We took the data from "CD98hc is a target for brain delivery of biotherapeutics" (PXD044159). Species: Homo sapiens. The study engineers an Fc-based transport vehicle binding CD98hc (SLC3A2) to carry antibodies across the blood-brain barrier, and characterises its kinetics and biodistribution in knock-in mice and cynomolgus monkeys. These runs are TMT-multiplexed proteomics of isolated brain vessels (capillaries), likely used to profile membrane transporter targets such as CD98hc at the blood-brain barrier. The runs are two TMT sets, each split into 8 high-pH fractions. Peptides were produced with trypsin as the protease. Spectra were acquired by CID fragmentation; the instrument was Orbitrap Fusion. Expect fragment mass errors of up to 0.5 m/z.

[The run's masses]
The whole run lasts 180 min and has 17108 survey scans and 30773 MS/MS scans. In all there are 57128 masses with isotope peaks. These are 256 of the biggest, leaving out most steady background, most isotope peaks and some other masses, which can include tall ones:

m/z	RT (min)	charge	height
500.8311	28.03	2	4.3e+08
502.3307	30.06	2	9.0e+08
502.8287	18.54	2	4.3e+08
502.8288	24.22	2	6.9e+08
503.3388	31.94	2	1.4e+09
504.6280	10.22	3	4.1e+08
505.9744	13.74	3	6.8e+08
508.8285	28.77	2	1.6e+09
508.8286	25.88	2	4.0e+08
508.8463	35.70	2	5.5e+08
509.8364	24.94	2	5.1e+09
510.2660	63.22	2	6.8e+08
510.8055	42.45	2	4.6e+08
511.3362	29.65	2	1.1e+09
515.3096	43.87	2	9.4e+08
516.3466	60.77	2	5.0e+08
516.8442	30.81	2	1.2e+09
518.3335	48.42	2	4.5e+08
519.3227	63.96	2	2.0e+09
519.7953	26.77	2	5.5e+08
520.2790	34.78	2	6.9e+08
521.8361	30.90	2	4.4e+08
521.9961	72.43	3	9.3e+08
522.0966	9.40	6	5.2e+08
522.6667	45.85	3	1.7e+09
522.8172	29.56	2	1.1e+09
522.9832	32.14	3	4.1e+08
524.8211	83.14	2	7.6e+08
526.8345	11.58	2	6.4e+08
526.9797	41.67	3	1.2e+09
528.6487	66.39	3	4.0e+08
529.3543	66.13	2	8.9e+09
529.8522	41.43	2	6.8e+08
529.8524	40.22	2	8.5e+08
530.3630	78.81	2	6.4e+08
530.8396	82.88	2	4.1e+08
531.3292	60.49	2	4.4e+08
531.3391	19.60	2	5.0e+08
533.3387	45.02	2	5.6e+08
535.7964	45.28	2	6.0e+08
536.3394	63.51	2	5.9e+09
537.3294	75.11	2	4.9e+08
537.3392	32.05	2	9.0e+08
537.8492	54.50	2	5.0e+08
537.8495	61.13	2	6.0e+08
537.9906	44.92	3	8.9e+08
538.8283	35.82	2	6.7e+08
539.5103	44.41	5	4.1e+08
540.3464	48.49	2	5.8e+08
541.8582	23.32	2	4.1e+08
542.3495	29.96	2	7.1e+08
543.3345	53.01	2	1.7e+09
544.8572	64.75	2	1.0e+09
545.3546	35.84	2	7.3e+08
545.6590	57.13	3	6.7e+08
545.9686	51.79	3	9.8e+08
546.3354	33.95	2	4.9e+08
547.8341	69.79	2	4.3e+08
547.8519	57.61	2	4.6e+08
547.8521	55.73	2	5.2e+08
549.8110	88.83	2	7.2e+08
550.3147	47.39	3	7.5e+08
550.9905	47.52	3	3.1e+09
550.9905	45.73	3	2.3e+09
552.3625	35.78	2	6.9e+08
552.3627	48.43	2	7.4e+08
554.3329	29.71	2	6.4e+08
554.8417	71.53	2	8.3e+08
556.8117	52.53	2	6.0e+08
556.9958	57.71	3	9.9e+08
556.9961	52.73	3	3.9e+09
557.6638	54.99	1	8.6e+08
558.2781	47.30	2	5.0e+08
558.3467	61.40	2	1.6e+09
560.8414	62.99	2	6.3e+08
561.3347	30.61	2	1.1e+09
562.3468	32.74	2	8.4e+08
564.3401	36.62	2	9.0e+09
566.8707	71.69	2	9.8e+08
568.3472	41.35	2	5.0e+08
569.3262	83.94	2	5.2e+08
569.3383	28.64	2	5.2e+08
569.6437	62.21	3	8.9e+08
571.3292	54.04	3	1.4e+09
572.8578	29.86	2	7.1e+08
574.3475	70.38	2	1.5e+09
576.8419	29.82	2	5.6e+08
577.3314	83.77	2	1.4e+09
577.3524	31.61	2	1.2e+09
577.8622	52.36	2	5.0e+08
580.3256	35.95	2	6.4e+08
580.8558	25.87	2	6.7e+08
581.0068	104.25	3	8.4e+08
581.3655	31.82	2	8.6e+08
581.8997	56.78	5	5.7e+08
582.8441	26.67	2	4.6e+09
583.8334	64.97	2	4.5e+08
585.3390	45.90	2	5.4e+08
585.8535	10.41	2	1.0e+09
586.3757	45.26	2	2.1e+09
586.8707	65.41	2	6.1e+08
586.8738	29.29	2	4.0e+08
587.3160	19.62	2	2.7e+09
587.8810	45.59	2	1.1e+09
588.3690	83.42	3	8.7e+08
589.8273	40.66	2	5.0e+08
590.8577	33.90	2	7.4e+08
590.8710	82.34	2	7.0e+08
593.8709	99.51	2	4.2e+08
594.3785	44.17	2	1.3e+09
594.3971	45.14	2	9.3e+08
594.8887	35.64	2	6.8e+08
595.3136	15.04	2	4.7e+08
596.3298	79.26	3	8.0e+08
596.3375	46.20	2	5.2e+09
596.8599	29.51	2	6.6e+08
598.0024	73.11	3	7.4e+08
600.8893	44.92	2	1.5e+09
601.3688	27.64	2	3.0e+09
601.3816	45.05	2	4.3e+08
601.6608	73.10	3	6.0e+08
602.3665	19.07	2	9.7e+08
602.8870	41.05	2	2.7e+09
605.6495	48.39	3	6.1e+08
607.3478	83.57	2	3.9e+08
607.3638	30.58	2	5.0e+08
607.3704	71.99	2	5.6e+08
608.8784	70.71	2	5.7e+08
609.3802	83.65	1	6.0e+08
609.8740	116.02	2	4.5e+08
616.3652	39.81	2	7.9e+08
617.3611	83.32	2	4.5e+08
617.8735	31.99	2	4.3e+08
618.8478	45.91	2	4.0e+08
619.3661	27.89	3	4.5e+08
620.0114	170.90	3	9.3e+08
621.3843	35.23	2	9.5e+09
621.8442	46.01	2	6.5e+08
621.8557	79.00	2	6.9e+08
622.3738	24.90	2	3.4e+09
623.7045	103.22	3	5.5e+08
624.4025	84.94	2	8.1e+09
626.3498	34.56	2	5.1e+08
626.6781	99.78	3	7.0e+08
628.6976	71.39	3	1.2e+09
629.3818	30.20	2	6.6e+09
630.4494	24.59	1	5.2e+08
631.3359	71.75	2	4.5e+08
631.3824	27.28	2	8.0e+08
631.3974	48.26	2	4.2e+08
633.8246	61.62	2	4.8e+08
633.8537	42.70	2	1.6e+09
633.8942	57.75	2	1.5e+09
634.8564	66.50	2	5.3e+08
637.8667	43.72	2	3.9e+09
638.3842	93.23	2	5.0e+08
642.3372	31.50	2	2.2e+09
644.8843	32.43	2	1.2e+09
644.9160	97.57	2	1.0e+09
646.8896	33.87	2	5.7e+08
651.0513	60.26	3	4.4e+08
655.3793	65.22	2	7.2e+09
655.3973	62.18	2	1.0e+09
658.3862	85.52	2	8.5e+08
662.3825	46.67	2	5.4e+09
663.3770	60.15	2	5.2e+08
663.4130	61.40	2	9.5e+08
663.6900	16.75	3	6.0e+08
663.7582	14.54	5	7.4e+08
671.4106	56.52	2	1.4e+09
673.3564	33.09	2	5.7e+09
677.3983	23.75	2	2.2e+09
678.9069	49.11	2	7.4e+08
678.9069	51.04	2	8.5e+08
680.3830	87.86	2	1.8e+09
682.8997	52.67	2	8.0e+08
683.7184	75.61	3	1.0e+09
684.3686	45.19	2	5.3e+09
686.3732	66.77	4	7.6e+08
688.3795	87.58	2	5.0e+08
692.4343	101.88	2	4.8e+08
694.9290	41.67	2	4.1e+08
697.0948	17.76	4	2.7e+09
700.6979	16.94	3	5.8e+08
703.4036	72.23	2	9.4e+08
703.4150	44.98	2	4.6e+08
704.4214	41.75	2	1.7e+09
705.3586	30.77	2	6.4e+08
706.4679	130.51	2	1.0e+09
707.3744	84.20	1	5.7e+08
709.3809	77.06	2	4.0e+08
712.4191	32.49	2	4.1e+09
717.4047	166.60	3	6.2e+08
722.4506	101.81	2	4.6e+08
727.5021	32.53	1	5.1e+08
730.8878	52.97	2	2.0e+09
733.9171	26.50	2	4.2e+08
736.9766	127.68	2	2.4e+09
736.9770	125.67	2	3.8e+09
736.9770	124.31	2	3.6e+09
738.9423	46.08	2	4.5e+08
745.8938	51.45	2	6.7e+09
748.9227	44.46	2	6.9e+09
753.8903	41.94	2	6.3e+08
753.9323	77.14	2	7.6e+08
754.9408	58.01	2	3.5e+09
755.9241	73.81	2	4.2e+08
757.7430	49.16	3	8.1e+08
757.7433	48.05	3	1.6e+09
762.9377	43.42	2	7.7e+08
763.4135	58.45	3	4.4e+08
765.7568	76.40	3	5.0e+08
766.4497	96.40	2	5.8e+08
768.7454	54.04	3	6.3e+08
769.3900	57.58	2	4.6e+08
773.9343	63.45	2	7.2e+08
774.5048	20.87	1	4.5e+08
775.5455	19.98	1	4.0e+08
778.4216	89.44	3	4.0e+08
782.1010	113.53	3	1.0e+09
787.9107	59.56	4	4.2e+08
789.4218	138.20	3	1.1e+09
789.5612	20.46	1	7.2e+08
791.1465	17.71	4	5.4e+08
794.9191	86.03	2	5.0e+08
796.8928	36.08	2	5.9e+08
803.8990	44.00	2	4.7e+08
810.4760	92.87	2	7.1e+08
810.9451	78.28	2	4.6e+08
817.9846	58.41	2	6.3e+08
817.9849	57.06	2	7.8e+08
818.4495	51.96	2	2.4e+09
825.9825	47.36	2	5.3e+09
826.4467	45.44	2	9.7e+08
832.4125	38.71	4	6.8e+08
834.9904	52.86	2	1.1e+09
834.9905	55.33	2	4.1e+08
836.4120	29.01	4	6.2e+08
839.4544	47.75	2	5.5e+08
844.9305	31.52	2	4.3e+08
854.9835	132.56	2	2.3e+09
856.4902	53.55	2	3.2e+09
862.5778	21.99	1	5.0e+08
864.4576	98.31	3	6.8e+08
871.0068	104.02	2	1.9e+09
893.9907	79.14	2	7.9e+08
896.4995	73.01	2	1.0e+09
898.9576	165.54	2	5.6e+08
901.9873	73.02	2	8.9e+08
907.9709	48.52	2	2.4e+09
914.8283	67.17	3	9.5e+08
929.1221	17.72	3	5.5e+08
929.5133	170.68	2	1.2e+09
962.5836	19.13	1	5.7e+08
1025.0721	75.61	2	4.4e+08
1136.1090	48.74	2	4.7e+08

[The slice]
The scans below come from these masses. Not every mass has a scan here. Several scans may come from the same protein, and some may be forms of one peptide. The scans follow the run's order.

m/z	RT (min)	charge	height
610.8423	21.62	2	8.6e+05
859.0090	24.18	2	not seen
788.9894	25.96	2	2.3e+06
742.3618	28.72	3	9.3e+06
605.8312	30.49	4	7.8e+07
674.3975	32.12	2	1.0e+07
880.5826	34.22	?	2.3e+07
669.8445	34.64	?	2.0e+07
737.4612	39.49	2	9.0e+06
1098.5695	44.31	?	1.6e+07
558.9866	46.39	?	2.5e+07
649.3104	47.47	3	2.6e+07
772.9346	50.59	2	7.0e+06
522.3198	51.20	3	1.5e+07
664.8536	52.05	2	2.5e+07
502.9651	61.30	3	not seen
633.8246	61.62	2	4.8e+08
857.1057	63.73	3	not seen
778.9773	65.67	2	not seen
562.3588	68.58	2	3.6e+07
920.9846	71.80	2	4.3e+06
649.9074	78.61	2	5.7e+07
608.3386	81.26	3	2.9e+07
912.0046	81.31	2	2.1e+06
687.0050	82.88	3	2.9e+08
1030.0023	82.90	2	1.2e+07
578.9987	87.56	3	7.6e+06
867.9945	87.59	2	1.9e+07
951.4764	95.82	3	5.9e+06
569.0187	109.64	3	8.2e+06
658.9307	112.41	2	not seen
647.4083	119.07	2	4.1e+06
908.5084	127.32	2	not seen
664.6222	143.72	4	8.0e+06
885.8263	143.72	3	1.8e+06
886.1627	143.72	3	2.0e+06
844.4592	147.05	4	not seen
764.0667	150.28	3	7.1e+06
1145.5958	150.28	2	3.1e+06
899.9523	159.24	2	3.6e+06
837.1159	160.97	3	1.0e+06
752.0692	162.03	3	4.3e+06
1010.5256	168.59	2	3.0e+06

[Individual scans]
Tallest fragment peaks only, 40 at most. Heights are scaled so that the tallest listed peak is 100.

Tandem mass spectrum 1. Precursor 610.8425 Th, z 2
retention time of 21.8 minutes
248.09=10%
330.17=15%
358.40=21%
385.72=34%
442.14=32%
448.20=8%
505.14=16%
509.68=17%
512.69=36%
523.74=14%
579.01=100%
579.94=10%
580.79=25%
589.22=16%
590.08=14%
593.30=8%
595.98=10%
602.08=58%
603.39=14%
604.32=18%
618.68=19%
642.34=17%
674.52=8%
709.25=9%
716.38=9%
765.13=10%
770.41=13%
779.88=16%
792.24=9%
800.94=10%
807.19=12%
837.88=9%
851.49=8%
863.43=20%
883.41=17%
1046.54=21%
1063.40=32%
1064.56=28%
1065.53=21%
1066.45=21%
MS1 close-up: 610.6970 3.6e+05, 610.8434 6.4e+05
Marked peaks: y4 (579.01) | y5 (716.38) | y6 (863.43) | b1 (358.40) | b2 (505.14) | b3 (642.34) | b4 (770.41) | b4(2+) (385.72) | b5 (883.41) | b5(2+) (442.14) | b6 (1046.54) | a1 (330.17) | parent-H2O(2+) (602.08) | y4 iso1 (579.94)
Match: (tmt)-QFHQLYR, very strong
Source protein: Intraflagellar transport protein 27 homolog (IFT27, Q9BW83)

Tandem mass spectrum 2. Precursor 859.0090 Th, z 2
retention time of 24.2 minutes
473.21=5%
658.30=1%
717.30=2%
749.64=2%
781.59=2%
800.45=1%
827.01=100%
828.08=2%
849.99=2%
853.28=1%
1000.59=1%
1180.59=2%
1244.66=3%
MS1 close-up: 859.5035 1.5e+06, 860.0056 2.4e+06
Marked peaks: y2 (473.21) | b6 (1244.66)
Match: (tmt)-HK(tmt)EM(ox)PFPK(tmt), strong
Source protein: Beta-casein (CSN2, P02666, Bos taurus), a common contaminant

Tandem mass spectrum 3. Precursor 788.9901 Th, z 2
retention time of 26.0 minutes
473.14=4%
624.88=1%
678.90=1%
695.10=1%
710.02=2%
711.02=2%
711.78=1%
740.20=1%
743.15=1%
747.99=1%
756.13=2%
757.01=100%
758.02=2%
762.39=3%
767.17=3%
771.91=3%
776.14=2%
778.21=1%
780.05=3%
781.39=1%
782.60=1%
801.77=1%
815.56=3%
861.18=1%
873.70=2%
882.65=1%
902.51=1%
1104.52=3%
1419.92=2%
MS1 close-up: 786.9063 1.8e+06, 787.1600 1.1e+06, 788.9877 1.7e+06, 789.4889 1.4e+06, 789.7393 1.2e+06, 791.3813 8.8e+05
Marked peaks: y2 (473.14) | y5 (762.39) | b3 (815.56) | b6 (1104.52) | parent-H2O(2+) (780.05)
Match: (tmt)-VK(tmt)EAM(ox)APK(tmt), strong
Source protein: Beta-casein (CSN2, P02666, Bos taurus), a common contaminant

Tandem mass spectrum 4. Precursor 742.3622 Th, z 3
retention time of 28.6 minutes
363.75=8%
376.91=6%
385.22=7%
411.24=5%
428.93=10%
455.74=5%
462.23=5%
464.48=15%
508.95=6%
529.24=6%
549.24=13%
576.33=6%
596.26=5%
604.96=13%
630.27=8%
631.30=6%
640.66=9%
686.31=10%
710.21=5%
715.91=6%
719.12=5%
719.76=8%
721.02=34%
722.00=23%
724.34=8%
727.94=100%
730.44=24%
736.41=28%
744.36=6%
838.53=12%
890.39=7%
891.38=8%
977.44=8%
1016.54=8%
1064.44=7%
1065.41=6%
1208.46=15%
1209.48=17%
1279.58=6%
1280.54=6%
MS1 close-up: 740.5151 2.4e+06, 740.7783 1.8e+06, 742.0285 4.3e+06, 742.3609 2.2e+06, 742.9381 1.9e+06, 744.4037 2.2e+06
Marked peaks: y3 (462.23) | y4 (549.24) | y5 (686.31) | y7 (890.39) | y8 (977.44) | y9 (1064.44) | y10(2+) (576.33) | y11 (1208.46) | y11(2+) (604.96) | y12 (1279.58) | y14(2+) (719.76) | b5 (529.24) | b6 (630.27) | y9 iso1 (1065.41)
Match: (tmt)-GGAGGTRSAAGSSSGFHSWTR as its M+2 isotope, strong
Source protein: Neurofilament heavy polypeptide (NEFH, P12036)

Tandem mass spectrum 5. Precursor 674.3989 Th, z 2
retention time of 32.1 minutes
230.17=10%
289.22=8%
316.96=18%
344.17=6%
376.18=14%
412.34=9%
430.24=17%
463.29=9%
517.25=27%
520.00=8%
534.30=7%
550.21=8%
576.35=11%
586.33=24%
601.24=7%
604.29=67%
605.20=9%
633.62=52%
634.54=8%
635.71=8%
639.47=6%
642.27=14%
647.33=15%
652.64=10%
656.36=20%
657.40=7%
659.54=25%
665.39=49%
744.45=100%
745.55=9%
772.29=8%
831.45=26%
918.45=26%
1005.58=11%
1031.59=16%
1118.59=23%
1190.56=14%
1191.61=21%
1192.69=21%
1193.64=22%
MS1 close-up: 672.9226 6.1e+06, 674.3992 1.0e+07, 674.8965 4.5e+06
Marked peaks: y1 (376.18) | y2 (463.29) | y3 (550.21) | y4 (647.33) | y5 (744.45) | y6 (831.45) | y7 (918.45) | y8 (1031.59) | b2 (430.24) | b3 (517.25) | b4 (604.29) | b2-H2O (412.34) | b4-H2O (586.33) | a1 (289.22) | a4 (576.35) | parent-H2O(2+) (665.39) | b4 iso1 (605.20) | y5 iso1 (745.55)
Match: (tmt)-SLSSPPSSK(tmt), very strong
Source protein: Nuclear factor 1 B-type (NFIB, O00712)

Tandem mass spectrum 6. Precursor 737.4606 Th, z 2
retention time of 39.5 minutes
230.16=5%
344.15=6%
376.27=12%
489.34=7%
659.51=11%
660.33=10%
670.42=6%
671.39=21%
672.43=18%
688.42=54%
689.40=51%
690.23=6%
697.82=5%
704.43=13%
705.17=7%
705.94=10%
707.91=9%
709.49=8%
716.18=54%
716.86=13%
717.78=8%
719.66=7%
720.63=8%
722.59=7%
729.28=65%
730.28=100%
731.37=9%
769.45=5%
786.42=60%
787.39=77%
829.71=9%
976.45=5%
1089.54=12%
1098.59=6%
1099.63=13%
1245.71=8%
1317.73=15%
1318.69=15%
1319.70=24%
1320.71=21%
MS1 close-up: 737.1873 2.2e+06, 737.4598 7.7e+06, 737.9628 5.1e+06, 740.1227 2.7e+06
Marked peaks: y1 (376.27) | y2 (489.34) | y4 (688.42) | b4 (671.39) | b5 (786.42) | b8 (1098.59) | y4-H2O (670.42) | b5-NH3 (769.45) | parent-NH3(2+) (729.28)
Match: (tmt)-RITADQALK(tmt), strong
Source protein: Calcium/calmodulin-dependent protein kinase type II subunit gamma (CAMK2G, Q13555)

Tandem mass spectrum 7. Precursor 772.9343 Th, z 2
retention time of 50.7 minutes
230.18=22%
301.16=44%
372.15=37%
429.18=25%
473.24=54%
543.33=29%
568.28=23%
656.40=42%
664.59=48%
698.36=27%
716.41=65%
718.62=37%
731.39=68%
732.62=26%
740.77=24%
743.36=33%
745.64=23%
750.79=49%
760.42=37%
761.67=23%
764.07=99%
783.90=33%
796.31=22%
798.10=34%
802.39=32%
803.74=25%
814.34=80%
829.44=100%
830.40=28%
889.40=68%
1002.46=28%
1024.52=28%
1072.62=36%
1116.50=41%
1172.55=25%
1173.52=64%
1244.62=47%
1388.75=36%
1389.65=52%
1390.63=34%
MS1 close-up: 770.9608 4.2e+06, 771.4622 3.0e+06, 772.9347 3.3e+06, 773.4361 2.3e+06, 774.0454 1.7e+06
Marked peaks: y7 (731.39) | y8 (802.39) | y9 (889.40) | y10 (1002.46) | y11 (1116.50) | y12 (1244.62) | b1 (301.16) | b2 (429.18) | b3 (543.33) | b4 (656.40) | b5 (743.36) | b6 (814.34) | b8 (1024.52) | b6-H2O (796.31) | parent-H2O(2+) (764.07)
Match: (tmt)-AQNLSAPITSASR, very strong
Source protein: Alpha-tubulin N-acetyltransferase 1 (ATAT1, Q5SQI0)

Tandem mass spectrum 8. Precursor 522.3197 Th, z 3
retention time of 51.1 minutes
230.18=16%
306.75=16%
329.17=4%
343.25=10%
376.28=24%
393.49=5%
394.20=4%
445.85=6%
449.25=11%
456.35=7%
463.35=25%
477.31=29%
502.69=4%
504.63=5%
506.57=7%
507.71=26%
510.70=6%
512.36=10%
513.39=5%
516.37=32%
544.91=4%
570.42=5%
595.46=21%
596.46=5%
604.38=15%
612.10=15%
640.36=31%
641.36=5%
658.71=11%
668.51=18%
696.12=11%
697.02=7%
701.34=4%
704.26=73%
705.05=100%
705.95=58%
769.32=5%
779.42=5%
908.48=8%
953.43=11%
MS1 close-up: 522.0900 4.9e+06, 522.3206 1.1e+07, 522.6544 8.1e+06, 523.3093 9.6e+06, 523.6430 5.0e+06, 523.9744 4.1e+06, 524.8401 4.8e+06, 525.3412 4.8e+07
Marked peaks: y1 (376.28) | y2 (477.31) | y3 (640.36) | y4 (769.32) | y6 (953.43) | y8(2+) (612.10) | b1 (343.25) | b2 (456.35) | b3(2+) (306.75) | b6(2+) (463.35) | b7(2+) (544.91) | b8(2+) (595.46) | b6-NH3 (908.48) | parent-H2O(3+) (516.37) | y3 iso1 (641.36)
Match: (tmt)-ILRPSEYTK(tmt), very strong
Source protein: Synaptotagmin-like protein 4 (SYTL4, Q96C24)

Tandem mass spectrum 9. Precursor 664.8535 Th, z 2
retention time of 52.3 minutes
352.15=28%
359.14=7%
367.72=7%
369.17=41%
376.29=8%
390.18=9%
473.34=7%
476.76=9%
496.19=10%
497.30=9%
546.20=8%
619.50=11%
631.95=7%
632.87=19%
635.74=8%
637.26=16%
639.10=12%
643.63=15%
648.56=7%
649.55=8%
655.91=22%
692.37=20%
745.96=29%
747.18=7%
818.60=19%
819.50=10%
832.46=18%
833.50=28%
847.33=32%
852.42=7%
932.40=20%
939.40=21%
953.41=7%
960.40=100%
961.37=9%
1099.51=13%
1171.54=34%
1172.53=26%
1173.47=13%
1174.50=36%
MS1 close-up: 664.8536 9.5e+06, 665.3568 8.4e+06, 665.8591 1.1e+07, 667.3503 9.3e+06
Marked peaks: y3 (369.17) | y6 (692.37) | y7 (852.42) | y8 (939.40) | b1 (390.18) | b3 (637.26) | b5 (847.33) | b6 (960.40) | y3-NH3 (352.15) | a6 (932.40) | parent-H2O(2+) (655.91) | b6 iso1 (961.37)
Match: (tmt)-C(cam)SC(cam)PLLPPR, very strong
Source protein: EMILIN-1 (EMILIN1, Q9Y6C2)

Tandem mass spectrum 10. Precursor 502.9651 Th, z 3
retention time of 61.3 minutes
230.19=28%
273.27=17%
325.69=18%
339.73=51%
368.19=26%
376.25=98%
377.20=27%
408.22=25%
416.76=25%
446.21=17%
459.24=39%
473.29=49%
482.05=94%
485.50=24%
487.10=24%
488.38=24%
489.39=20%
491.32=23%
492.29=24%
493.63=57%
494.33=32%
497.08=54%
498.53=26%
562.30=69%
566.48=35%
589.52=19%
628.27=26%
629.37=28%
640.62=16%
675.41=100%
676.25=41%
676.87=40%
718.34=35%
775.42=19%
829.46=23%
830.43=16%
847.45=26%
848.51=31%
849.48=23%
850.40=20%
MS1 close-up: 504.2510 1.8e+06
Marked peaks: y1 (376.25) | y2 (562.30) | y3 (675.41) | y5 (829.46) | b3(2+) (339.73) | b4(2+) (368.19) | b5(2+) (416.76) | b6(2+) (473.29) | b7(2+) (566.48) | parent-H2O(3+) (497.08) | y1 iso1 (377.20) | y3 iso1 (676.25)
Match: (tmt)-RYEGPLWK(tmt), very strong
Source protein: Oxysterol-binding protein-related protein 1 (OSBPL1A, Q9BXW6)

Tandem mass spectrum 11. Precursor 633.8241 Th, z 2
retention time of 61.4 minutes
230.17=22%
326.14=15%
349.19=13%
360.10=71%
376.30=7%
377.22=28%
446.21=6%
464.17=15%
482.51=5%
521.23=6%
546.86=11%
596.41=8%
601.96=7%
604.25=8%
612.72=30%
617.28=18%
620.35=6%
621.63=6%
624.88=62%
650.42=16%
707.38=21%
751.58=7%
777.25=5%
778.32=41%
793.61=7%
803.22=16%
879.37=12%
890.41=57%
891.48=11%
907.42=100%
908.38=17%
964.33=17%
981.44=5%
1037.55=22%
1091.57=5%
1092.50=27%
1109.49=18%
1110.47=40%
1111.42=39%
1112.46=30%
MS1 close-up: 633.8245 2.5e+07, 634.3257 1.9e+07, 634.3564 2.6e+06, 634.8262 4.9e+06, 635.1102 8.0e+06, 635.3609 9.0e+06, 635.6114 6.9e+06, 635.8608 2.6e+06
Marked peaks: y3 (360.10) | y6 (617.28) | y7 (803.22) | y8 (890.41) | b1 (377.22) | b2 (464.17) | b3 (650.42) | b4 (707.38) | b5 (778.32) | b6 (907.42) | b7 (964.33) | b8 (1092.50) | b2-H2O (446.21) | a1 (349.19) | parent-H2O(2+) (624.88) | y8 iso1 (891.48) | b6 iso1 (908.38)
Match: (tmt)-FSWGAEGQR, very strong
Source protein: Myelin basic protein (MBP, P02686)

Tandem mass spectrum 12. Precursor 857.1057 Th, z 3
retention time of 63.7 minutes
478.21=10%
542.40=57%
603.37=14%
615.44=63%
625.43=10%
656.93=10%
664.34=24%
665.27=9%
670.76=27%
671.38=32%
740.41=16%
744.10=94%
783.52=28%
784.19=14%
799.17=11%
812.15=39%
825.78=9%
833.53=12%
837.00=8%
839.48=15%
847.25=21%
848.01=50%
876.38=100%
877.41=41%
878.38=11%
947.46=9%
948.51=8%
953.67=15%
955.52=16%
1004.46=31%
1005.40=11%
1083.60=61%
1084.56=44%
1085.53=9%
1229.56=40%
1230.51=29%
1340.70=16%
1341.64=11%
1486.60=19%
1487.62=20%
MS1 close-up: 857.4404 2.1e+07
Marked peaks: y3 (664.34) | y5 (876.38) | y6 (947.46) | y7 (1004.46) | y9 (1229.56) | y9(2+) (615.44) | y11 (1486.60) | y11(2+) (744.10) | b3 (603.37) | b4 (740.41) | b6 (955.52) | b6(2+) (478.21) | b7 (1083.60) | b7(2+) (542.40) | b9 (1340.70) | b9(2+) (670.76) | b11(2+) (783.52) | b12(2+) (812.15) | b13(2+) (847.25) | b15(2+) (953.67) | y3 iso1 (665.27) | y5 iso1 (877.41) | y7 iso1 (1005.40) | b7 iso1 (1084.56) | y9 iso1 (1230.51) | b9 iso1 (1341.64) | y11 iso1 (1487.62)
Match: (tmt)-FLIHSQQPC(cam)PQGAPDC(cam)QK(tmt), very strong
Source protein: Multimerin-2 (MMRN2, Q9H8L6)

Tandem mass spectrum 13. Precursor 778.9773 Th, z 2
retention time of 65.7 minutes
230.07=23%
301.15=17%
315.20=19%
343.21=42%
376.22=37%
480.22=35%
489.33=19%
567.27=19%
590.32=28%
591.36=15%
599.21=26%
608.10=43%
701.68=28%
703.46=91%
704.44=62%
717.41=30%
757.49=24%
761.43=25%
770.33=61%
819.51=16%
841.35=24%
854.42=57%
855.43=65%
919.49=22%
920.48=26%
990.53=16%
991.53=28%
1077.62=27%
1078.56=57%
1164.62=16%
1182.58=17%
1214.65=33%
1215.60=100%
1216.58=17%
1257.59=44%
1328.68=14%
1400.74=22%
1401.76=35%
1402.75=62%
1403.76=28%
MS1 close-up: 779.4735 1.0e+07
Marked peaks: y1 (376.22) | y2 (489.33) | y3 (590.32) | y4 (703.46) | y6 (919.49) | y7 (990.53) | y8 (1077.62) | y9 (1214.65) | y9(2+) (608.10) | b1 (343.21) | b2 (480.22) | b3 (567.27) | b6 (854.42) | a1 (315.20) | parent-H2O(2+) (770.33)
Match: (tmt)-IHSATDLTLK(tmt), very strong
Source protein: Heat shock 70 kDa protein 12B (HSPA12B, Q96MM6)

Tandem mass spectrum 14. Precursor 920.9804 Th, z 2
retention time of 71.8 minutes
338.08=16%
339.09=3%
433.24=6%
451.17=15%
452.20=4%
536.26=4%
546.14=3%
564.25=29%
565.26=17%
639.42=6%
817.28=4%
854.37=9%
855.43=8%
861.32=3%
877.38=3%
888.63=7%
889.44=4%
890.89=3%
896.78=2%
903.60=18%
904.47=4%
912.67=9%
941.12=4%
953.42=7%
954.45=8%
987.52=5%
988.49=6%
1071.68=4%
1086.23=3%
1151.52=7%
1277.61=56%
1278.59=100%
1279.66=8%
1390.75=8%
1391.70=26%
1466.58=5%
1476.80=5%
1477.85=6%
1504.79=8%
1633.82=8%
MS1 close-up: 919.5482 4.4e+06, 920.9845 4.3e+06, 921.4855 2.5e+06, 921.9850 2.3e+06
Marked peaks: y5 (854.37) | y6 (953.42) | y9 (1277.61) | y9(2+) (639.42) | y10 (1390.75) | b3 (338.08) | b4 (451.17) | b5 (564.25) | b8 (888.63) | b9 (987.52) | b4-H2O (433.24) | b5-H2O (546.14) | a5 (536.26) | parent-NH3(2+) (912.67) | b4 iso1 (452.20) | b8 iso1 (889.44)
Match: AHEILPNLVC(cam)C(cam)SAK(tmt), moderate
Source protein: T-complex protein 1 subunit theta (CCT8, P50990), if the peptide is right

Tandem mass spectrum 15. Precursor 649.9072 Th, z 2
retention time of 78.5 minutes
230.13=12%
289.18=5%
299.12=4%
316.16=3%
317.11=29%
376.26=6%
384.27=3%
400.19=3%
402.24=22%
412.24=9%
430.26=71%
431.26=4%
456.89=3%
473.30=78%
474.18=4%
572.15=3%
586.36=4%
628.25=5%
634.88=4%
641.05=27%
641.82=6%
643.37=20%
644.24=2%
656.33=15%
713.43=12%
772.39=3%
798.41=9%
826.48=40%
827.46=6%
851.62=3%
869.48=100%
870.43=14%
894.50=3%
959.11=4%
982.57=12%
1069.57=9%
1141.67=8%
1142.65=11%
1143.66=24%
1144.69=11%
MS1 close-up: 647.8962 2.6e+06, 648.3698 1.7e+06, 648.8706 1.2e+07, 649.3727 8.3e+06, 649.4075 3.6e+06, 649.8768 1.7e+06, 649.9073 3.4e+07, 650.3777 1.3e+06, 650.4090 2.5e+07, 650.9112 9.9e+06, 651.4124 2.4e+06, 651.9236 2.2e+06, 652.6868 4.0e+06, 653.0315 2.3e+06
Marked peaks: y1 (376.26) | y2 (473.30) | y3 (586.36) | y4 (643.37) | y5 (772.39) | y6 (869.48) | y7 (982.57) | b1 (317.11) | b2 (430.26) | b4 (656.33) | b5 (713.43) | b6 (826.48) | y6-H2O (851.62) | b2-H2O (412.24) | a1 (289.18) | a2 (402.24) | a6 (798.41) | parent-H2O(2+) (641.05) | b2 iso1 (431.26) | y2 iso1 (474.18) | y4 iso1 (644.24) | b6 iso1 (827.46) | y6 iso1 (870.43)
Match: (tmt)-SLPEGLPK(tmt), very strong
Source protein: Neurofilament heavy polypeptide (NEFH, P12036)

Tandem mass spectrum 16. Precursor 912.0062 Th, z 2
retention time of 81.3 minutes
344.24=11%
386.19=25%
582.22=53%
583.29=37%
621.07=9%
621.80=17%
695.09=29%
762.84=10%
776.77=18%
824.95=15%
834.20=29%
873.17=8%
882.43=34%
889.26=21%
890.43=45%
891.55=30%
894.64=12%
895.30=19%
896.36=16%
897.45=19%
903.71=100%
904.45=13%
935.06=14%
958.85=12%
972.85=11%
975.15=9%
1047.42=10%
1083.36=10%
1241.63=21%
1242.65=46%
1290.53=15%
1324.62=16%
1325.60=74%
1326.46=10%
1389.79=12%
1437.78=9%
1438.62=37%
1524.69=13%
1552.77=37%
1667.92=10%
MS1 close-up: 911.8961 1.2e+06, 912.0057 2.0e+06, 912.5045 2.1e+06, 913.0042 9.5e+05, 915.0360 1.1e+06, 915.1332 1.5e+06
Marked peaks: y4 (582.22) | y11 (1324.62) | y12 (1437.78) | b1 (386.19) | b9 (1241.63) | b10(2+) (695.09) | b12(2+) (824.95)
Match: (tmt)-RIPQSTLSEFYPR, very strong
Source protein: V-type proton ATPase subunit B, brain isoform (ATP6V1B2, P21281)

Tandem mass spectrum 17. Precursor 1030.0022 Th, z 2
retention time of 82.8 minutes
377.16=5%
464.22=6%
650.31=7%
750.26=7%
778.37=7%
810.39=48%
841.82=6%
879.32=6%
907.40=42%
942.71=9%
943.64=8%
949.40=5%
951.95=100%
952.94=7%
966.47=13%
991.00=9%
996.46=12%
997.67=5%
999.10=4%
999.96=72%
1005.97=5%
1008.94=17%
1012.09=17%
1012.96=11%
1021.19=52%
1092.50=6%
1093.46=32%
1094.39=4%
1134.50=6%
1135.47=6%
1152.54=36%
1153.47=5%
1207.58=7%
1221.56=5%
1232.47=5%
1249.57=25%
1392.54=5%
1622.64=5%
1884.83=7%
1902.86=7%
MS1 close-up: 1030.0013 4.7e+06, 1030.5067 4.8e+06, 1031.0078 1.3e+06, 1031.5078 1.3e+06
Compared with scan 11, the neutral mass is about 792.36 Da heavier. The peaks in common include that scan's b1, b2, b3, b5 and b6. Shifted by that mass: scan 11's b8 to 1884.83 (b16 here), y3 to 1152.54 (y11 here).
Marked peaks: y8 (810.39) | y9 (966.47) | y11 (1152.54) | y16(2+) (841.82) | b1 (377.16) | b2 (464.22) | b3 (650.31) | b5 (778.37) | b6 (907.40) | b8 (1093.46) | b9 (1249.57) | b16 (1884.83) | b16(2+) (942.71) | y9-NH3 (949.40) | y11-H2O (1134.50) | y11-NH3 (1135.47) | y14-NH3 (1392.54) | b9-NH3 (1232.47) | a5 (750.26) | a6 (879.32) | a9 (1221.56) | parent-H2O(2+) (1021.19) | b8 iso1 (1094.39) | y11 iso1 (1153.47)
Match: (tmt)-FSWGAEGQ(deam)RPGFGYGGR, very strong
Source protein: Myelin basic protein (MBP, P02686)

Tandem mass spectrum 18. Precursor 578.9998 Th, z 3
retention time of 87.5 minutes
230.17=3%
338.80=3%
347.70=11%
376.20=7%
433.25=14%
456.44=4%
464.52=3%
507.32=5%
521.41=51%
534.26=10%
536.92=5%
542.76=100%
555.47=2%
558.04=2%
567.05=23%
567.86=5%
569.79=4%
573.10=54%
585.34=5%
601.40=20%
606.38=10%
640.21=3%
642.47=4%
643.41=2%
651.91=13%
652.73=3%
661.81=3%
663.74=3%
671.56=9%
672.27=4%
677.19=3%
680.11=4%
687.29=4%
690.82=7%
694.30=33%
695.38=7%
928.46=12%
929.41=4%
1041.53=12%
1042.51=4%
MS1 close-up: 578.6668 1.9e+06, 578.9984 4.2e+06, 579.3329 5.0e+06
Marked peaks: y1 (376.20) | y2 (433.25) | y3 (534.26) | y4 (694.30) | y4(2+) (347.70) | b4 (642.47) | b7 (928.46) | b8 (1041.53) | b8(2+) (521.41) | b9(2+) (601.40) | b10(2+) (651.91) | y4-NH3 (677.19) | b11-H2O(2+) (671.56) | parent-H2O(3+) (573.10) | y4 iso1 (695.38) | b7 iso1 (929.41) | b8 iso1 (1042.51)
Match: (tmt)-VITVDGNIC(cam)TGK(tmt), very strong
Source protein: NADH dehydrogenase [ubiquinone] 1 alpha subcomplex subunit 10, mitochondrial (NDUFA10, O95299)

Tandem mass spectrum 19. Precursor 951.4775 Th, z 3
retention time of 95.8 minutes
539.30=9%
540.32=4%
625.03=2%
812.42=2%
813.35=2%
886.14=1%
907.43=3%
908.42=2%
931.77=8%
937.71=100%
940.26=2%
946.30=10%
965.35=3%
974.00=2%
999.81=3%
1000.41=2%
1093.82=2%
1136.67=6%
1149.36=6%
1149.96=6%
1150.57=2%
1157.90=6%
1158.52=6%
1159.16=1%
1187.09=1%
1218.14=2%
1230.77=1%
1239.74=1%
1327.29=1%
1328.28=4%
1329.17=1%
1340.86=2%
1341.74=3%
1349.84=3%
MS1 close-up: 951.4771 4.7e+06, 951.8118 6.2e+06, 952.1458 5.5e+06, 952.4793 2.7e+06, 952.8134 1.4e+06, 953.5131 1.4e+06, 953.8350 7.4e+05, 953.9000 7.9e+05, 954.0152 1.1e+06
Marked peaks: y2 (539.30) | b6 (907.43) | b20(2+) (1157.90) | b7-H2O (946.30) | y2 iso1 (540.32) | b6 iso1 (908.42)
Match: (tmt)-FSWGAEGQ(deam)RPGFGYGGRASDYK(tmt), weak; (tmt)-FSWGAEGQRPGFGYGGRASDYK(tmt) as its M+1 isotope, very weak
A deamidated peptide is hard to tell from a heavier isotope of the unmodified one.
Source protein: Myelin basic protein (MBP, P02686), if the peptide is right

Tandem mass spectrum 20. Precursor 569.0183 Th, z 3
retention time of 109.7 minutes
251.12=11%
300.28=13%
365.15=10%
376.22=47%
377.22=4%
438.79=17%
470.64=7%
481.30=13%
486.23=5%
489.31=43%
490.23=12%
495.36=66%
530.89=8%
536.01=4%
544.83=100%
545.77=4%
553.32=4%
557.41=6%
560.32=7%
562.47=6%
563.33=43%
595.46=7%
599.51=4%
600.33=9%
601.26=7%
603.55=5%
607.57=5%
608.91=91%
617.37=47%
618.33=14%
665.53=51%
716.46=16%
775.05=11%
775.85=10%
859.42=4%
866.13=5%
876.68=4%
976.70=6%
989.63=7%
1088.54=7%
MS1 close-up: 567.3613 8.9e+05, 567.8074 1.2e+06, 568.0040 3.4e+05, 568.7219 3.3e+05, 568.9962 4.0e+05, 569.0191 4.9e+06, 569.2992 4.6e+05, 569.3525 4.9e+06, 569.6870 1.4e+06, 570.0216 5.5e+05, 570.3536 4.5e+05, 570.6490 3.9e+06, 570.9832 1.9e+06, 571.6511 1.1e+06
Marked peaks: y1 (376.22) | y2 (489.31) | y3 (617.37) | y4 (716.46) | y6 (976.70) | y7(2+) (553.32) | b2(2+) (251.12) | b3 (600.33) | b4(2+) (365.15) | b5(2+) (438.79) | b6 (989.63) | b6(2+) (495.36) | b7 (1088.54) | b7(2+) (544.83) | b8(2+) (608.91) | b9(2+) (665.53) | b5-NH3 (859.42) | b6-H2O(2+) (486.23) | parent-H2O(3+) (563.33) | y1 iso1 (377.22) | y2 iso1 (490.23) | y3 iso1 (618.33)
Match: (tmt)-RDVEFLVQLK(tmt), very strong
Source protein: Phosphatidylinositol 5-phosphate 4-kinase type-2 gamma (PIP4K2C, Q8TBX8)

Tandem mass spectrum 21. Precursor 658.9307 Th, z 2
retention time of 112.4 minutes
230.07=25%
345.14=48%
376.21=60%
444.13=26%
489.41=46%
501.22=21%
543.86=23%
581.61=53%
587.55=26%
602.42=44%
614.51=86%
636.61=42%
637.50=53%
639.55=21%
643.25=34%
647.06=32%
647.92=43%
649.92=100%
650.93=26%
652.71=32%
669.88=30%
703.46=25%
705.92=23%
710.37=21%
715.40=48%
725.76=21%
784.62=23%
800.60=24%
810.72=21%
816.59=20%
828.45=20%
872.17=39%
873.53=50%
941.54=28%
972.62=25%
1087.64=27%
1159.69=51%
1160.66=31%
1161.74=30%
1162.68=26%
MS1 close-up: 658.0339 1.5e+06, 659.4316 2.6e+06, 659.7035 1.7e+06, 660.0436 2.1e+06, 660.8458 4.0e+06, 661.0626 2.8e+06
Marked peaks: y1 (376.21) | y2 (489.41) | y3 (602.42) | y4 (703.46) | y5 (816.59) | y6 (873.53) | y7 (972.62) | b1 (345.14) | b2 (444.13) | b3 (501.22) | b5 (715.40) | b6 (828.45) | b7 (941.54) | parent-H2O(2+) (649.92)
Match: (tmt)-DVGLTILK(tmt), very strong
Source protein: Heat shock 70 kDa protein 12B (HSPA12B, Q96MM6) (or a close relative)

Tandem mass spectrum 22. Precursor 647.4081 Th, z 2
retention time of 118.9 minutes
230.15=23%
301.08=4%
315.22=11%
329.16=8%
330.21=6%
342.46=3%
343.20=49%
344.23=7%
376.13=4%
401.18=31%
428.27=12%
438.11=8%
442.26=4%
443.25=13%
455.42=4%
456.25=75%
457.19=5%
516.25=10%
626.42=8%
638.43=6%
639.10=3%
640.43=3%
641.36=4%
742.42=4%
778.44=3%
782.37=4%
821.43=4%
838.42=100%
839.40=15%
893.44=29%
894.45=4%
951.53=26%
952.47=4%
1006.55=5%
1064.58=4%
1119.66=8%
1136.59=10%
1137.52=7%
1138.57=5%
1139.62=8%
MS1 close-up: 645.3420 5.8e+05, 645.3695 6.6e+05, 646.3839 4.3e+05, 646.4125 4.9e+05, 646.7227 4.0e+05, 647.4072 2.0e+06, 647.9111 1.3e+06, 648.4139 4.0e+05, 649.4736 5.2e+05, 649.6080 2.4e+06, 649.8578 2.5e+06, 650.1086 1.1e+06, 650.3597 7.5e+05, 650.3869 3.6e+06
Marked peaks: y3 (401.18) | y4 (516.25) | y7 (838.42) | y8 (951.53) | b1 (343.20) | b2 (456.25) | b5 (778.44) | b6 (893.44) | b7 (1006.55) | b8 (1119.66) | y5-H2O (626.42) | y7-NH3 (821.43) | a1 (315.22) | a2 (428.27) | parent-H2O(2+) (638.43) | b2 iso1 (457.19) | y7 iso1 (839.40) | b6 iso1 (894.45) | y8 iso1 (952.47)
Match: (tmt)-LIPPQDILR, very strong
Source protein: Exocyst complex component 4 (EXOC4, Q96A65)

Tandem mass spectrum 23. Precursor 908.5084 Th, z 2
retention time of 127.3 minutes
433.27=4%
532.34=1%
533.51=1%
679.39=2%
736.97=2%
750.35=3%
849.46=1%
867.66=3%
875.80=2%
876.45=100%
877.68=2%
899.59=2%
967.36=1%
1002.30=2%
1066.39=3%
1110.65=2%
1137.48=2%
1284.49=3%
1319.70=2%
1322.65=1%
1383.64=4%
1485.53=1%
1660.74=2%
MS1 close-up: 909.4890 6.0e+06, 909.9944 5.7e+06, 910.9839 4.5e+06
Marked peaks: none
Match: no confident match

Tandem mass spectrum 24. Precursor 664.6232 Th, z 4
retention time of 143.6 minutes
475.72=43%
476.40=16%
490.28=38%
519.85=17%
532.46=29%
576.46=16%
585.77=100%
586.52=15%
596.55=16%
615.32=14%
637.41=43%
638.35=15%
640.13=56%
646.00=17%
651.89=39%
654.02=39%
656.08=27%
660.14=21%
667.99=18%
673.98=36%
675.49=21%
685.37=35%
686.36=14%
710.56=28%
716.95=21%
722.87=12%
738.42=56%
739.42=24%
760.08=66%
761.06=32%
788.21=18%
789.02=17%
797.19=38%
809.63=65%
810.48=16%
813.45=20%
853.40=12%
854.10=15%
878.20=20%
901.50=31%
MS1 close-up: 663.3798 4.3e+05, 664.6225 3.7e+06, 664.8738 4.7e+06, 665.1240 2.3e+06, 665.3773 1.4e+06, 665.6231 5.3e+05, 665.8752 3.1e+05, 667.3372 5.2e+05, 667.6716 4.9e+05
Marked peaks: y2 (490.28) | y3 (637.41) | y4 (738.42) | y5 (901.50) | y6(2+) (519.85) | y9(2+) (675.49) | y11(2+) (797.19) | y12(2+) (853.40) | b4 (685.37) | b5 (813.45) | b6(2+) (475.72) | b7(2+) (532.46) | b8(2+) (596.55) | b9(2+) (654.02) | b10(2+) (710.56) | b11(2+) (760.08) | b12(2+) (809.63) | b13(2+) (878.20) | b13(3+) (585.77) | b14(3+) (640.13) | b15(3+) (673.98) | parent-H2O(4+) (660.14) | y3 iso1 (638.35) | b4 iso1 (686.36) | y4 iso1 (739.42)
Match: (tmt)-NLVEQHIQDIVVHYTFNK(tmt), very strong
Source protein: Dolichyl-diphosphooligosaccharide--protein glycosyltransferase subunit 1 (RPN1, P04843)

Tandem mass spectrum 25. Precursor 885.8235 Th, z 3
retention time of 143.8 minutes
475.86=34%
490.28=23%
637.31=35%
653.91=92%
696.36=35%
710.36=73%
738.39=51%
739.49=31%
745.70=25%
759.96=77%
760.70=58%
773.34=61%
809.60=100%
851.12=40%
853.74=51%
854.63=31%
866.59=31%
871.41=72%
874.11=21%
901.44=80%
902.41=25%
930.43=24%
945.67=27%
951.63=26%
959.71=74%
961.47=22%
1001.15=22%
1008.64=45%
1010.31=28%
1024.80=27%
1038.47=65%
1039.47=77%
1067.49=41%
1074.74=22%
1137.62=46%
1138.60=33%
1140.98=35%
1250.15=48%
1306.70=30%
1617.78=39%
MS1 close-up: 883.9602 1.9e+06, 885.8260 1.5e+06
The same neutral mass as scan 24, in a different charge state and at about the same time. Recurring here: scan 24's b10(2+), b11(2+), b12(2+), y2, y3, y4, y5 and y12(2+).
Marked peaks: y2 (490.28) | y3 (637.31) | y4 (738.39) | y5 (901.44) | y6 (1038.47) | y7 (1137.62) | y12(2+) (853.74) | b6(2+) (475.86) | b9 (1306.70) | b9(2+) (653.91) | b10(2+) (710.36) | b11(2+) (759.96) | b12 (1617.78) | b12(2+) (809.60) | b14(2+) (959.71) | b15(2+) (1010.31) | b17(2+) (1140.98) | b17(3+) (760.70) | b15-H2O(2+) (1001.15) | b16-H2O(2+) (1074.74) | y4 iso1 (739.49) | y5 iso1 (902.41) | y7 iso1 (1138.60)
Match: (tmt)-NLVEQHIQDIVVHYTFNK(tmt), very strong
Source protein: Dolichyl-diphosphooligosaccharide--protein glycosyltransferase subunit 1 (RPN1, P04843)

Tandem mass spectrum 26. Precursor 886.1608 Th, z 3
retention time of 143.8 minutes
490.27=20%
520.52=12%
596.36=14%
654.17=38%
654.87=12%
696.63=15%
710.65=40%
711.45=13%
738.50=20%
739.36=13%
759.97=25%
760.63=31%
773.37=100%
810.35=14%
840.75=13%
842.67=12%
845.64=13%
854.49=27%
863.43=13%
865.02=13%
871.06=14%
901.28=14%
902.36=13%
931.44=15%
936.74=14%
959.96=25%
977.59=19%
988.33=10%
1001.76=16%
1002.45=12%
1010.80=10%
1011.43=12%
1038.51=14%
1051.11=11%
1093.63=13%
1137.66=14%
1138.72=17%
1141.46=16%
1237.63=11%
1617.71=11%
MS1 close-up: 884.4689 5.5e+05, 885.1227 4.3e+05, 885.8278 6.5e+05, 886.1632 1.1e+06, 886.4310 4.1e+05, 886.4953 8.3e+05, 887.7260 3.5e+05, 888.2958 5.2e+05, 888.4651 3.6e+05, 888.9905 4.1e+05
Marked peaks: y2 (490.27) | y4 (738.50) | y5 (901.28) | y6 (1038.51) | y7 (1137.66) | b8(2+) (596.36) | b9(2+) (654.17) | b10(2+) (710.65) | b11(2+) (759.97) | b12 (1617.71) | b14(2+) (959.96)
Match: (tmt)-NLVEQHIQDIVVHYTFNK(tmt) as its M+1 isotope, moderate
Source protein: Dolichyl-diphosphooligosaccharide--protein glycosyltransferase subunit 1 (RPN1, P04843), if the peptide is right

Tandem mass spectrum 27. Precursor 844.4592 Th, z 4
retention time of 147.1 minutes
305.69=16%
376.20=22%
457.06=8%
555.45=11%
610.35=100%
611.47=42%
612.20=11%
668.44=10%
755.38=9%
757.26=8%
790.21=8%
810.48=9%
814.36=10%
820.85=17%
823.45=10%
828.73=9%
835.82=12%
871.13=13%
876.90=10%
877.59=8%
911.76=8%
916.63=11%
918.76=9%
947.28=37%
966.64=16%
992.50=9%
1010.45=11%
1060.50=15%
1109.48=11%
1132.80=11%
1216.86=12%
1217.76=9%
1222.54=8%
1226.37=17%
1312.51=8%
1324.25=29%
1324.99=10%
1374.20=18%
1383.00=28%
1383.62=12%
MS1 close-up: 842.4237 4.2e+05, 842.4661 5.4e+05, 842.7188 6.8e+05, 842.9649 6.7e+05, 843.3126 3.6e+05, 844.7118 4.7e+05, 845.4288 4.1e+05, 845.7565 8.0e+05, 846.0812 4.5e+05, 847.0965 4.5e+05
Marked peaks: y1 (376.20) | y3 (610.35) | y3(2+) (305.69) | y5 (810.48) | y14(2+) (876.90) | b7 (1010.45) | b8 (1109.48) | b8(2+) (555.45) | b9 (1222.54) | b10(2+) (668.44) | b15(2+) (947.28) | b17(2+) (1060.50) | b21(2+) (1226.37) | b24(2+) (1383.00) | b7-H2O (992.50) | b23-H2O(2+) (1324.25) | y3 iso1 (611.47)
Match: (tmt)-ENEGFGFVIISSLNRPESGSTITVPHK(tmt) as its M+1 isotope, moderate; (tmt)-ENEGFGFVIISSLN(deam)RPESGSTITVPHK(tmt), very weak
A deamidated peptide is hard to tell from a heavier isotope of the unmodified one.
Source protein: Membrane-associated guanylate kinase, WW and PDZ domain-containing protein 2 (MAGI2, Q86UL8)

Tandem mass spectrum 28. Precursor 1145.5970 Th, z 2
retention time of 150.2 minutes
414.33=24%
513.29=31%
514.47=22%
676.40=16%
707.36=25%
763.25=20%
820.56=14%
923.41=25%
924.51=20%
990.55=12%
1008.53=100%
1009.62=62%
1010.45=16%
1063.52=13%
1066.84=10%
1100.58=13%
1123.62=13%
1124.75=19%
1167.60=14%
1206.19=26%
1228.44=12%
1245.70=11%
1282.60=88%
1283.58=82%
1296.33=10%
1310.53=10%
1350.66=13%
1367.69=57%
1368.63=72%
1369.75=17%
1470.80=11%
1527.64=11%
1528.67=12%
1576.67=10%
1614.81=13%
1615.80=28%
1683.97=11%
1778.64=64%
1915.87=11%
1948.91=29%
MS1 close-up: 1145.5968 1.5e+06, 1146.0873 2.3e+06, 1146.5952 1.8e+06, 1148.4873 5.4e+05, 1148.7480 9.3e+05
Marked peaks: y4 (707.36) | y5 (820.56) | y7 (1008.53) | y8 (1123.62) | y10 (1367.69) | y11 (1527.64) | y12 (1614.81) | b2 (414.33) | b3 (513.29) | b4 (676.40) | b6 (923.41) | b8 (1167.60) | b9 (1282.60) | b11 (1470.80) | y7-H2O (990.55) | y10-NH3 (1350.66) | y7 iso1 (1009.62) | b9 iso1 (1283.58) | y11 iso1 (1528.67)
Match: (tmt)-IAVYSC(cam)PFDGMITETK(tmt), very strong
Source protein: T-complex protein 1 subunit theta (CCT8, P50990)

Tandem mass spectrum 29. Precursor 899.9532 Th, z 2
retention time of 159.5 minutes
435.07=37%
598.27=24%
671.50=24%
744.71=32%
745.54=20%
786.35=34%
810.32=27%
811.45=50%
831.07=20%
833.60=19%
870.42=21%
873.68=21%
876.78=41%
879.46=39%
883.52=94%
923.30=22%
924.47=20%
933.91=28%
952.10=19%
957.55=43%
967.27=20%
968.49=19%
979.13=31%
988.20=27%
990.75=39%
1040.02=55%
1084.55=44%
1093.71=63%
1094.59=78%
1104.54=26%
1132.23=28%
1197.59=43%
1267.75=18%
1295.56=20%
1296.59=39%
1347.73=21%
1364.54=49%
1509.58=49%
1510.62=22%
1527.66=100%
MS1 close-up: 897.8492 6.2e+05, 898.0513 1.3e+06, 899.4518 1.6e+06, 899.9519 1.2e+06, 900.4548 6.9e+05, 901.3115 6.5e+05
Marked peaks: none
Match: no peptide assigned

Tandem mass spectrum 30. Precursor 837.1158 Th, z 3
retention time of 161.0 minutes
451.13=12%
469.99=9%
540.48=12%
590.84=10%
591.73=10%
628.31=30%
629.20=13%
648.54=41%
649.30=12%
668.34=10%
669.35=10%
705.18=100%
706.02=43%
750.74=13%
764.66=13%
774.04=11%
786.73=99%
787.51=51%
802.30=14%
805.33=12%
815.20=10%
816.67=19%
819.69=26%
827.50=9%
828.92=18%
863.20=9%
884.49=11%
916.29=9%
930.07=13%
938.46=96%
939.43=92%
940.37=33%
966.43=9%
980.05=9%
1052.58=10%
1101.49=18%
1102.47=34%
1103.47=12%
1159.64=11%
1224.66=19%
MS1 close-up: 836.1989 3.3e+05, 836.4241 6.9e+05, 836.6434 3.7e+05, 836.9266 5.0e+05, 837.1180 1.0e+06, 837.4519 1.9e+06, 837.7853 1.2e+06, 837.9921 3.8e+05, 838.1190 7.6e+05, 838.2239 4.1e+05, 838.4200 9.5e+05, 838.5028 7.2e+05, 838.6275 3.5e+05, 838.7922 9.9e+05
Marked peaks: y8 (938.46) | y8(2+) (469.99) | y9 (1101.49) | b4 (628.31) | b7 (966.43) | b10(2+) (648.54) | b11(2+) (705.18) | b12(2+) (786.73) | y14-H2O(2+) (827.50) | b18-H2O(2+) (1102.47) | b4 iso1 (629.20)
Match: (tmt)-AQAQPIQLTDLYPGMTYTLR, weak
Source protein: Neurofascin (NFASC, O94856), if the peptide is right

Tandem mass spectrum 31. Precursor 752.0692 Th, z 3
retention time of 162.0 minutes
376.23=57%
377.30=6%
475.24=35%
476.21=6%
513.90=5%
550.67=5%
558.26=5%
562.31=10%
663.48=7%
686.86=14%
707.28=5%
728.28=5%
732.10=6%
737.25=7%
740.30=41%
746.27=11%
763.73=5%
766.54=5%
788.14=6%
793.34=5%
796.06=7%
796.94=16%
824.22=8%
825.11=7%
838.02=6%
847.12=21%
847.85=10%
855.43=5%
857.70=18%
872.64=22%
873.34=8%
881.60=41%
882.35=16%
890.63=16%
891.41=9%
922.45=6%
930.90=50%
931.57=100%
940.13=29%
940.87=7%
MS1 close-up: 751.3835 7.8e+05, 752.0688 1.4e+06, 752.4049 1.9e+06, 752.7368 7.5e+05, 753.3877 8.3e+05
Marked peaks: y1 (376.23) | y2 (475.24) | y3 (562.31) | y4 (663.48) | b3 (558.26) | b5 (728.28) | b8(2+) (513.90) | b13(2+) (847.12) | b14(2+) (890.63) | b15(2+) (940.13) | y6-NH3 (922.45) | b14-H2O(2+) (881.60) | b15-H2O(2+) (930.90) | parent-H2O(3+) (746.27) | y1 iso1 (377.30) | y2 iso1 (476.21)
Match: (tmt)-AWALGQGLEC(cam)FETSVK(tmt), strong
Source protein: Intraflagellar transport protein 27 homolog (IFT27, Q9BW83)

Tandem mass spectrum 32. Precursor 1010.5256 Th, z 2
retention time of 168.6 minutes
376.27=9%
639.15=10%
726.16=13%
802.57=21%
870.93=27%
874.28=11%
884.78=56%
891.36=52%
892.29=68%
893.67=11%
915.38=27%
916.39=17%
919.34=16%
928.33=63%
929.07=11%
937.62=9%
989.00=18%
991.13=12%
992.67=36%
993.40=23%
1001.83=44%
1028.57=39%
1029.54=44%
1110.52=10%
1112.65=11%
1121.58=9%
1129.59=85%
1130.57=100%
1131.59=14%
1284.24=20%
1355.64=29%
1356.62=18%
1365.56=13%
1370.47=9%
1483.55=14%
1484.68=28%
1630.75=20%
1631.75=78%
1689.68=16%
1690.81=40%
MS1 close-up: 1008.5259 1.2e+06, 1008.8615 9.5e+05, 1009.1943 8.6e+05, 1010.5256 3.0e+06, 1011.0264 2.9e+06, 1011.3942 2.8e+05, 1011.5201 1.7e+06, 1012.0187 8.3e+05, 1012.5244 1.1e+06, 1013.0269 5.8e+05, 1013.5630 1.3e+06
Marked peaks: y8 (891.36) | y9 (992.67) | y15 (1689.68) | b5 (802.57) | b6 (915.38) | b7 (1028.57) | b8 (1129.59) | b10 (1355.64) | b12 (1483.55) | b13 (1630.75) | b14(2+) (884.78) | b15(2+) (928.33) | parent-H2O(2+) (1001.83) | b6 iso1 (916.39) | b10 iso1 (1356.62)
Match: (tmt)-TPTC(cam)LLLTPEGAFHSF, very strong
Source protein: Heat shock 70 kDa protein 12B (HSPA12B, Q96MM6)

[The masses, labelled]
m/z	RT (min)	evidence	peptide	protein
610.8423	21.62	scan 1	(tmt)-QFHQLYR	IFT27
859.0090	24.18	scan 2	(tmt)-HK(tmt)EM(ox)PFPK(tmt)	CSN2 of Bos taurus, a contaminant
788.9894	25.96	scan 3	(tmt)-VK(tmt)EAM(ox)APK(tmt)	CSN2 of Bos taurus, a contaminant
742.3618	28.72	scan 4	(tmt)-GGAGGTRSAAGSSSGFHSWTR as its M+2 isotope	NEFH
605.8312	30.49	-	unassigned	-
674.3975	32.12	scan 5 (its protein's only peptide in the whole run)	(tmt)-SLSSPPSSK(tmt)	NFIB (rests on one peptide)
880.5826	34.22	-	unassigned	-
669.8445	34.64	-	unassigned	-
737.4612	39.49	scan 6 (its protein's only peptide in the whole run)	(tmt)-RITADQALK(tmt)	CAMK2G (rests on one peptide)
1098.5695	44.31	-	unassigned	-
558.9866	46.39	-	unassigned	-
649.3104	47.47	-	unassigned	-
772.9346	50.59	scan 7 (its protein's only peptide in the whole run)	(tmt)-AQNLSAPITSASR	ATAT1 (rests on one peptide)
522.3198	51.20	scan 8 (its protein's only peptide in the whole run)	(tmt)-ILRPSEYTK(tmt)	SYTL4 (rests on one peptide)
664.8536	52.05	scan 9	(tmt)-C(cam)SC(cam)PLLPPR	EMILIN1
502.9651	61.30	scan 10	(tmt)-RYEGPLWK(tmt)	OSBPL1A
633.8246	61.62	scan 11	(tmt)-FSWGAEGQR	MBP
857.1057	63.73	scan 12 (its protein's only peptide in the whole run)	(tmt)-FLIHSQQPC(cam)PQGAPDC(cam)QK(tmt)	MMRN2 (rests on one peptide)
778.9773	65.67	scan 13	(tmt)-IHSATDLTLK(tmt)	HSPA12B
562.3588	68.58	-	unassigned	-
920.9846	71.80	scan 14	AHEILPNLVC(cam)C(cam)SAK(tmt) (uncertain)	CCT8, if the peptide is right
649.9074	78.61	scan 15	(tmt)-SLPEGLPK(tmt)	NEFH
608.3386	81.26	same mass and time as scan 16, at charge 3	(tmt)-RIPQSTLSEFYPR	ATP6V1B2
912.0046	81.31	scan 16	(tmt)-RIPQSTLSEFYPR	ATP6V1B2
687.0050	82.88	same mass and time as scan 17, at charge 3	(tmt)-FSWGAEGQ(deam)RPGFGYGGR	MBP
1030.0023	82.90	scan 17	(tmt)-FSWGAEGQ(deam)RPGFGYGGR	MBP
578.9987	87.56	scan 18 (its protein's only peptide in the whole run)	(tmt)-VITVDGNIC(cam)TGK(tmt)	NDUFA10 (rests on one peptide)
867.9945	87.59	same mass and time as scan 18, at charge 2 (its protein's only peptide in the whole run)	(tmt)-VITVDGNIC(cam)TGK(tmt)	NDUFA10 (rests on one peptide)
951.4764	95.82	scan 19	(tmt)-FSWGAEGQ(deam)RPGFGYGGRASDYK(tmt) (only a guess)	MBP, if the peptide is right
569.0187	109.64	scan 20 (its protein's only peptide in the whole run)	(tmt)-RDVEFLVQLK(tmt)	PIP4K2C (rests on one peptide)
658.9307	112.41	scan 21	(tmt)-DVGLTILK(tmt)	HSPA12B (or a close relative)
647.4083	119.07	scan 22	(tmt)-LIPPQDILR	EXOC4
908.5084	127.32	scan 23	unassigned	-
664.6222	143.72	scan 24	(tmt)-NLVEQHIQDIVVHYTFNK(tmt)	RPN1
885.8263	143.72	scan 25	(tmt)-NLVEQHIQDIVVHYTFNK(tmt)	RPN1
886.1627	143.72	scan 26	(tmt)-NLVEQHIQDIVVHYTFNK(tmt) as its M+1 isotope (uncertain)	RPN1, if the peptide is right
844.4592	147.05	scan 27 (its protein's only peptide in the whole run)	(tmt)-ENEGFGFVIISSLNRPESGSTITVPHK(tmt) as its M+1 isotope (uncertain)	MAGI2 (rests on one peptide)
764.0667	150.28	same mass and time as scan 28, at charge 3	(tmt)-IAVYSC(cam)PFDGMITETK(tmt)	CCT8
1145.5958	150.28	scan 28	(tmt)-IAVYSC(cam)PFDGMITETK(tmt)	CCT8
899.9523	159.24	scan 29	unassigned	-
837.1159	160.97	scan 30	(tmt)-AQAQPIQLTDLYPGMTYTLR (uncertain)	NFASC, if the peptide is right
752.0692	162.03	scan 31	(tmt)-AWALGQGLEC(cam)FETSVK(tmt)	IFT27
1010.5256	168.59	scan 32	(tmt)-TPTC(cam)LLLTPEGAFHSF	HSPA12B

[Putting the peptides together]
- Scans 1 and 31: 2 peptides of Intraflagellar transport protein 27 homolog (IFT27, Q9BW83). These scans cover residues 140-155 and 170-176 of its 186 residues.
- Scans 2 and 3: 2 peptides of Beta-casein (CSN2, P02666, Bos taurus), a common contaminant. These scans cover residues 113-128 of its 224 residues.
- Scans 4 and 15: 2 peptides of Neurofilament heavy polypeptide (NEFH, P12036). These scans cover residues 32-52 and 421-428 of its 1020 residues.
- Scans 11 and 17: 2 peptides of Myelin basic protein (MBP, P02686). These scans cover residues 248-264 of its 304 residues. Scan 19 may belong here too.
- Scans 13, 21 and 32: 3 peptides of Heat shock 70 kDa protein 12B (HSPA12B, Q96MM6). These scans cover residues 103-118, 147-156 and 515-522 of its 686 residues. 1 of the peptides could also come from a close relative.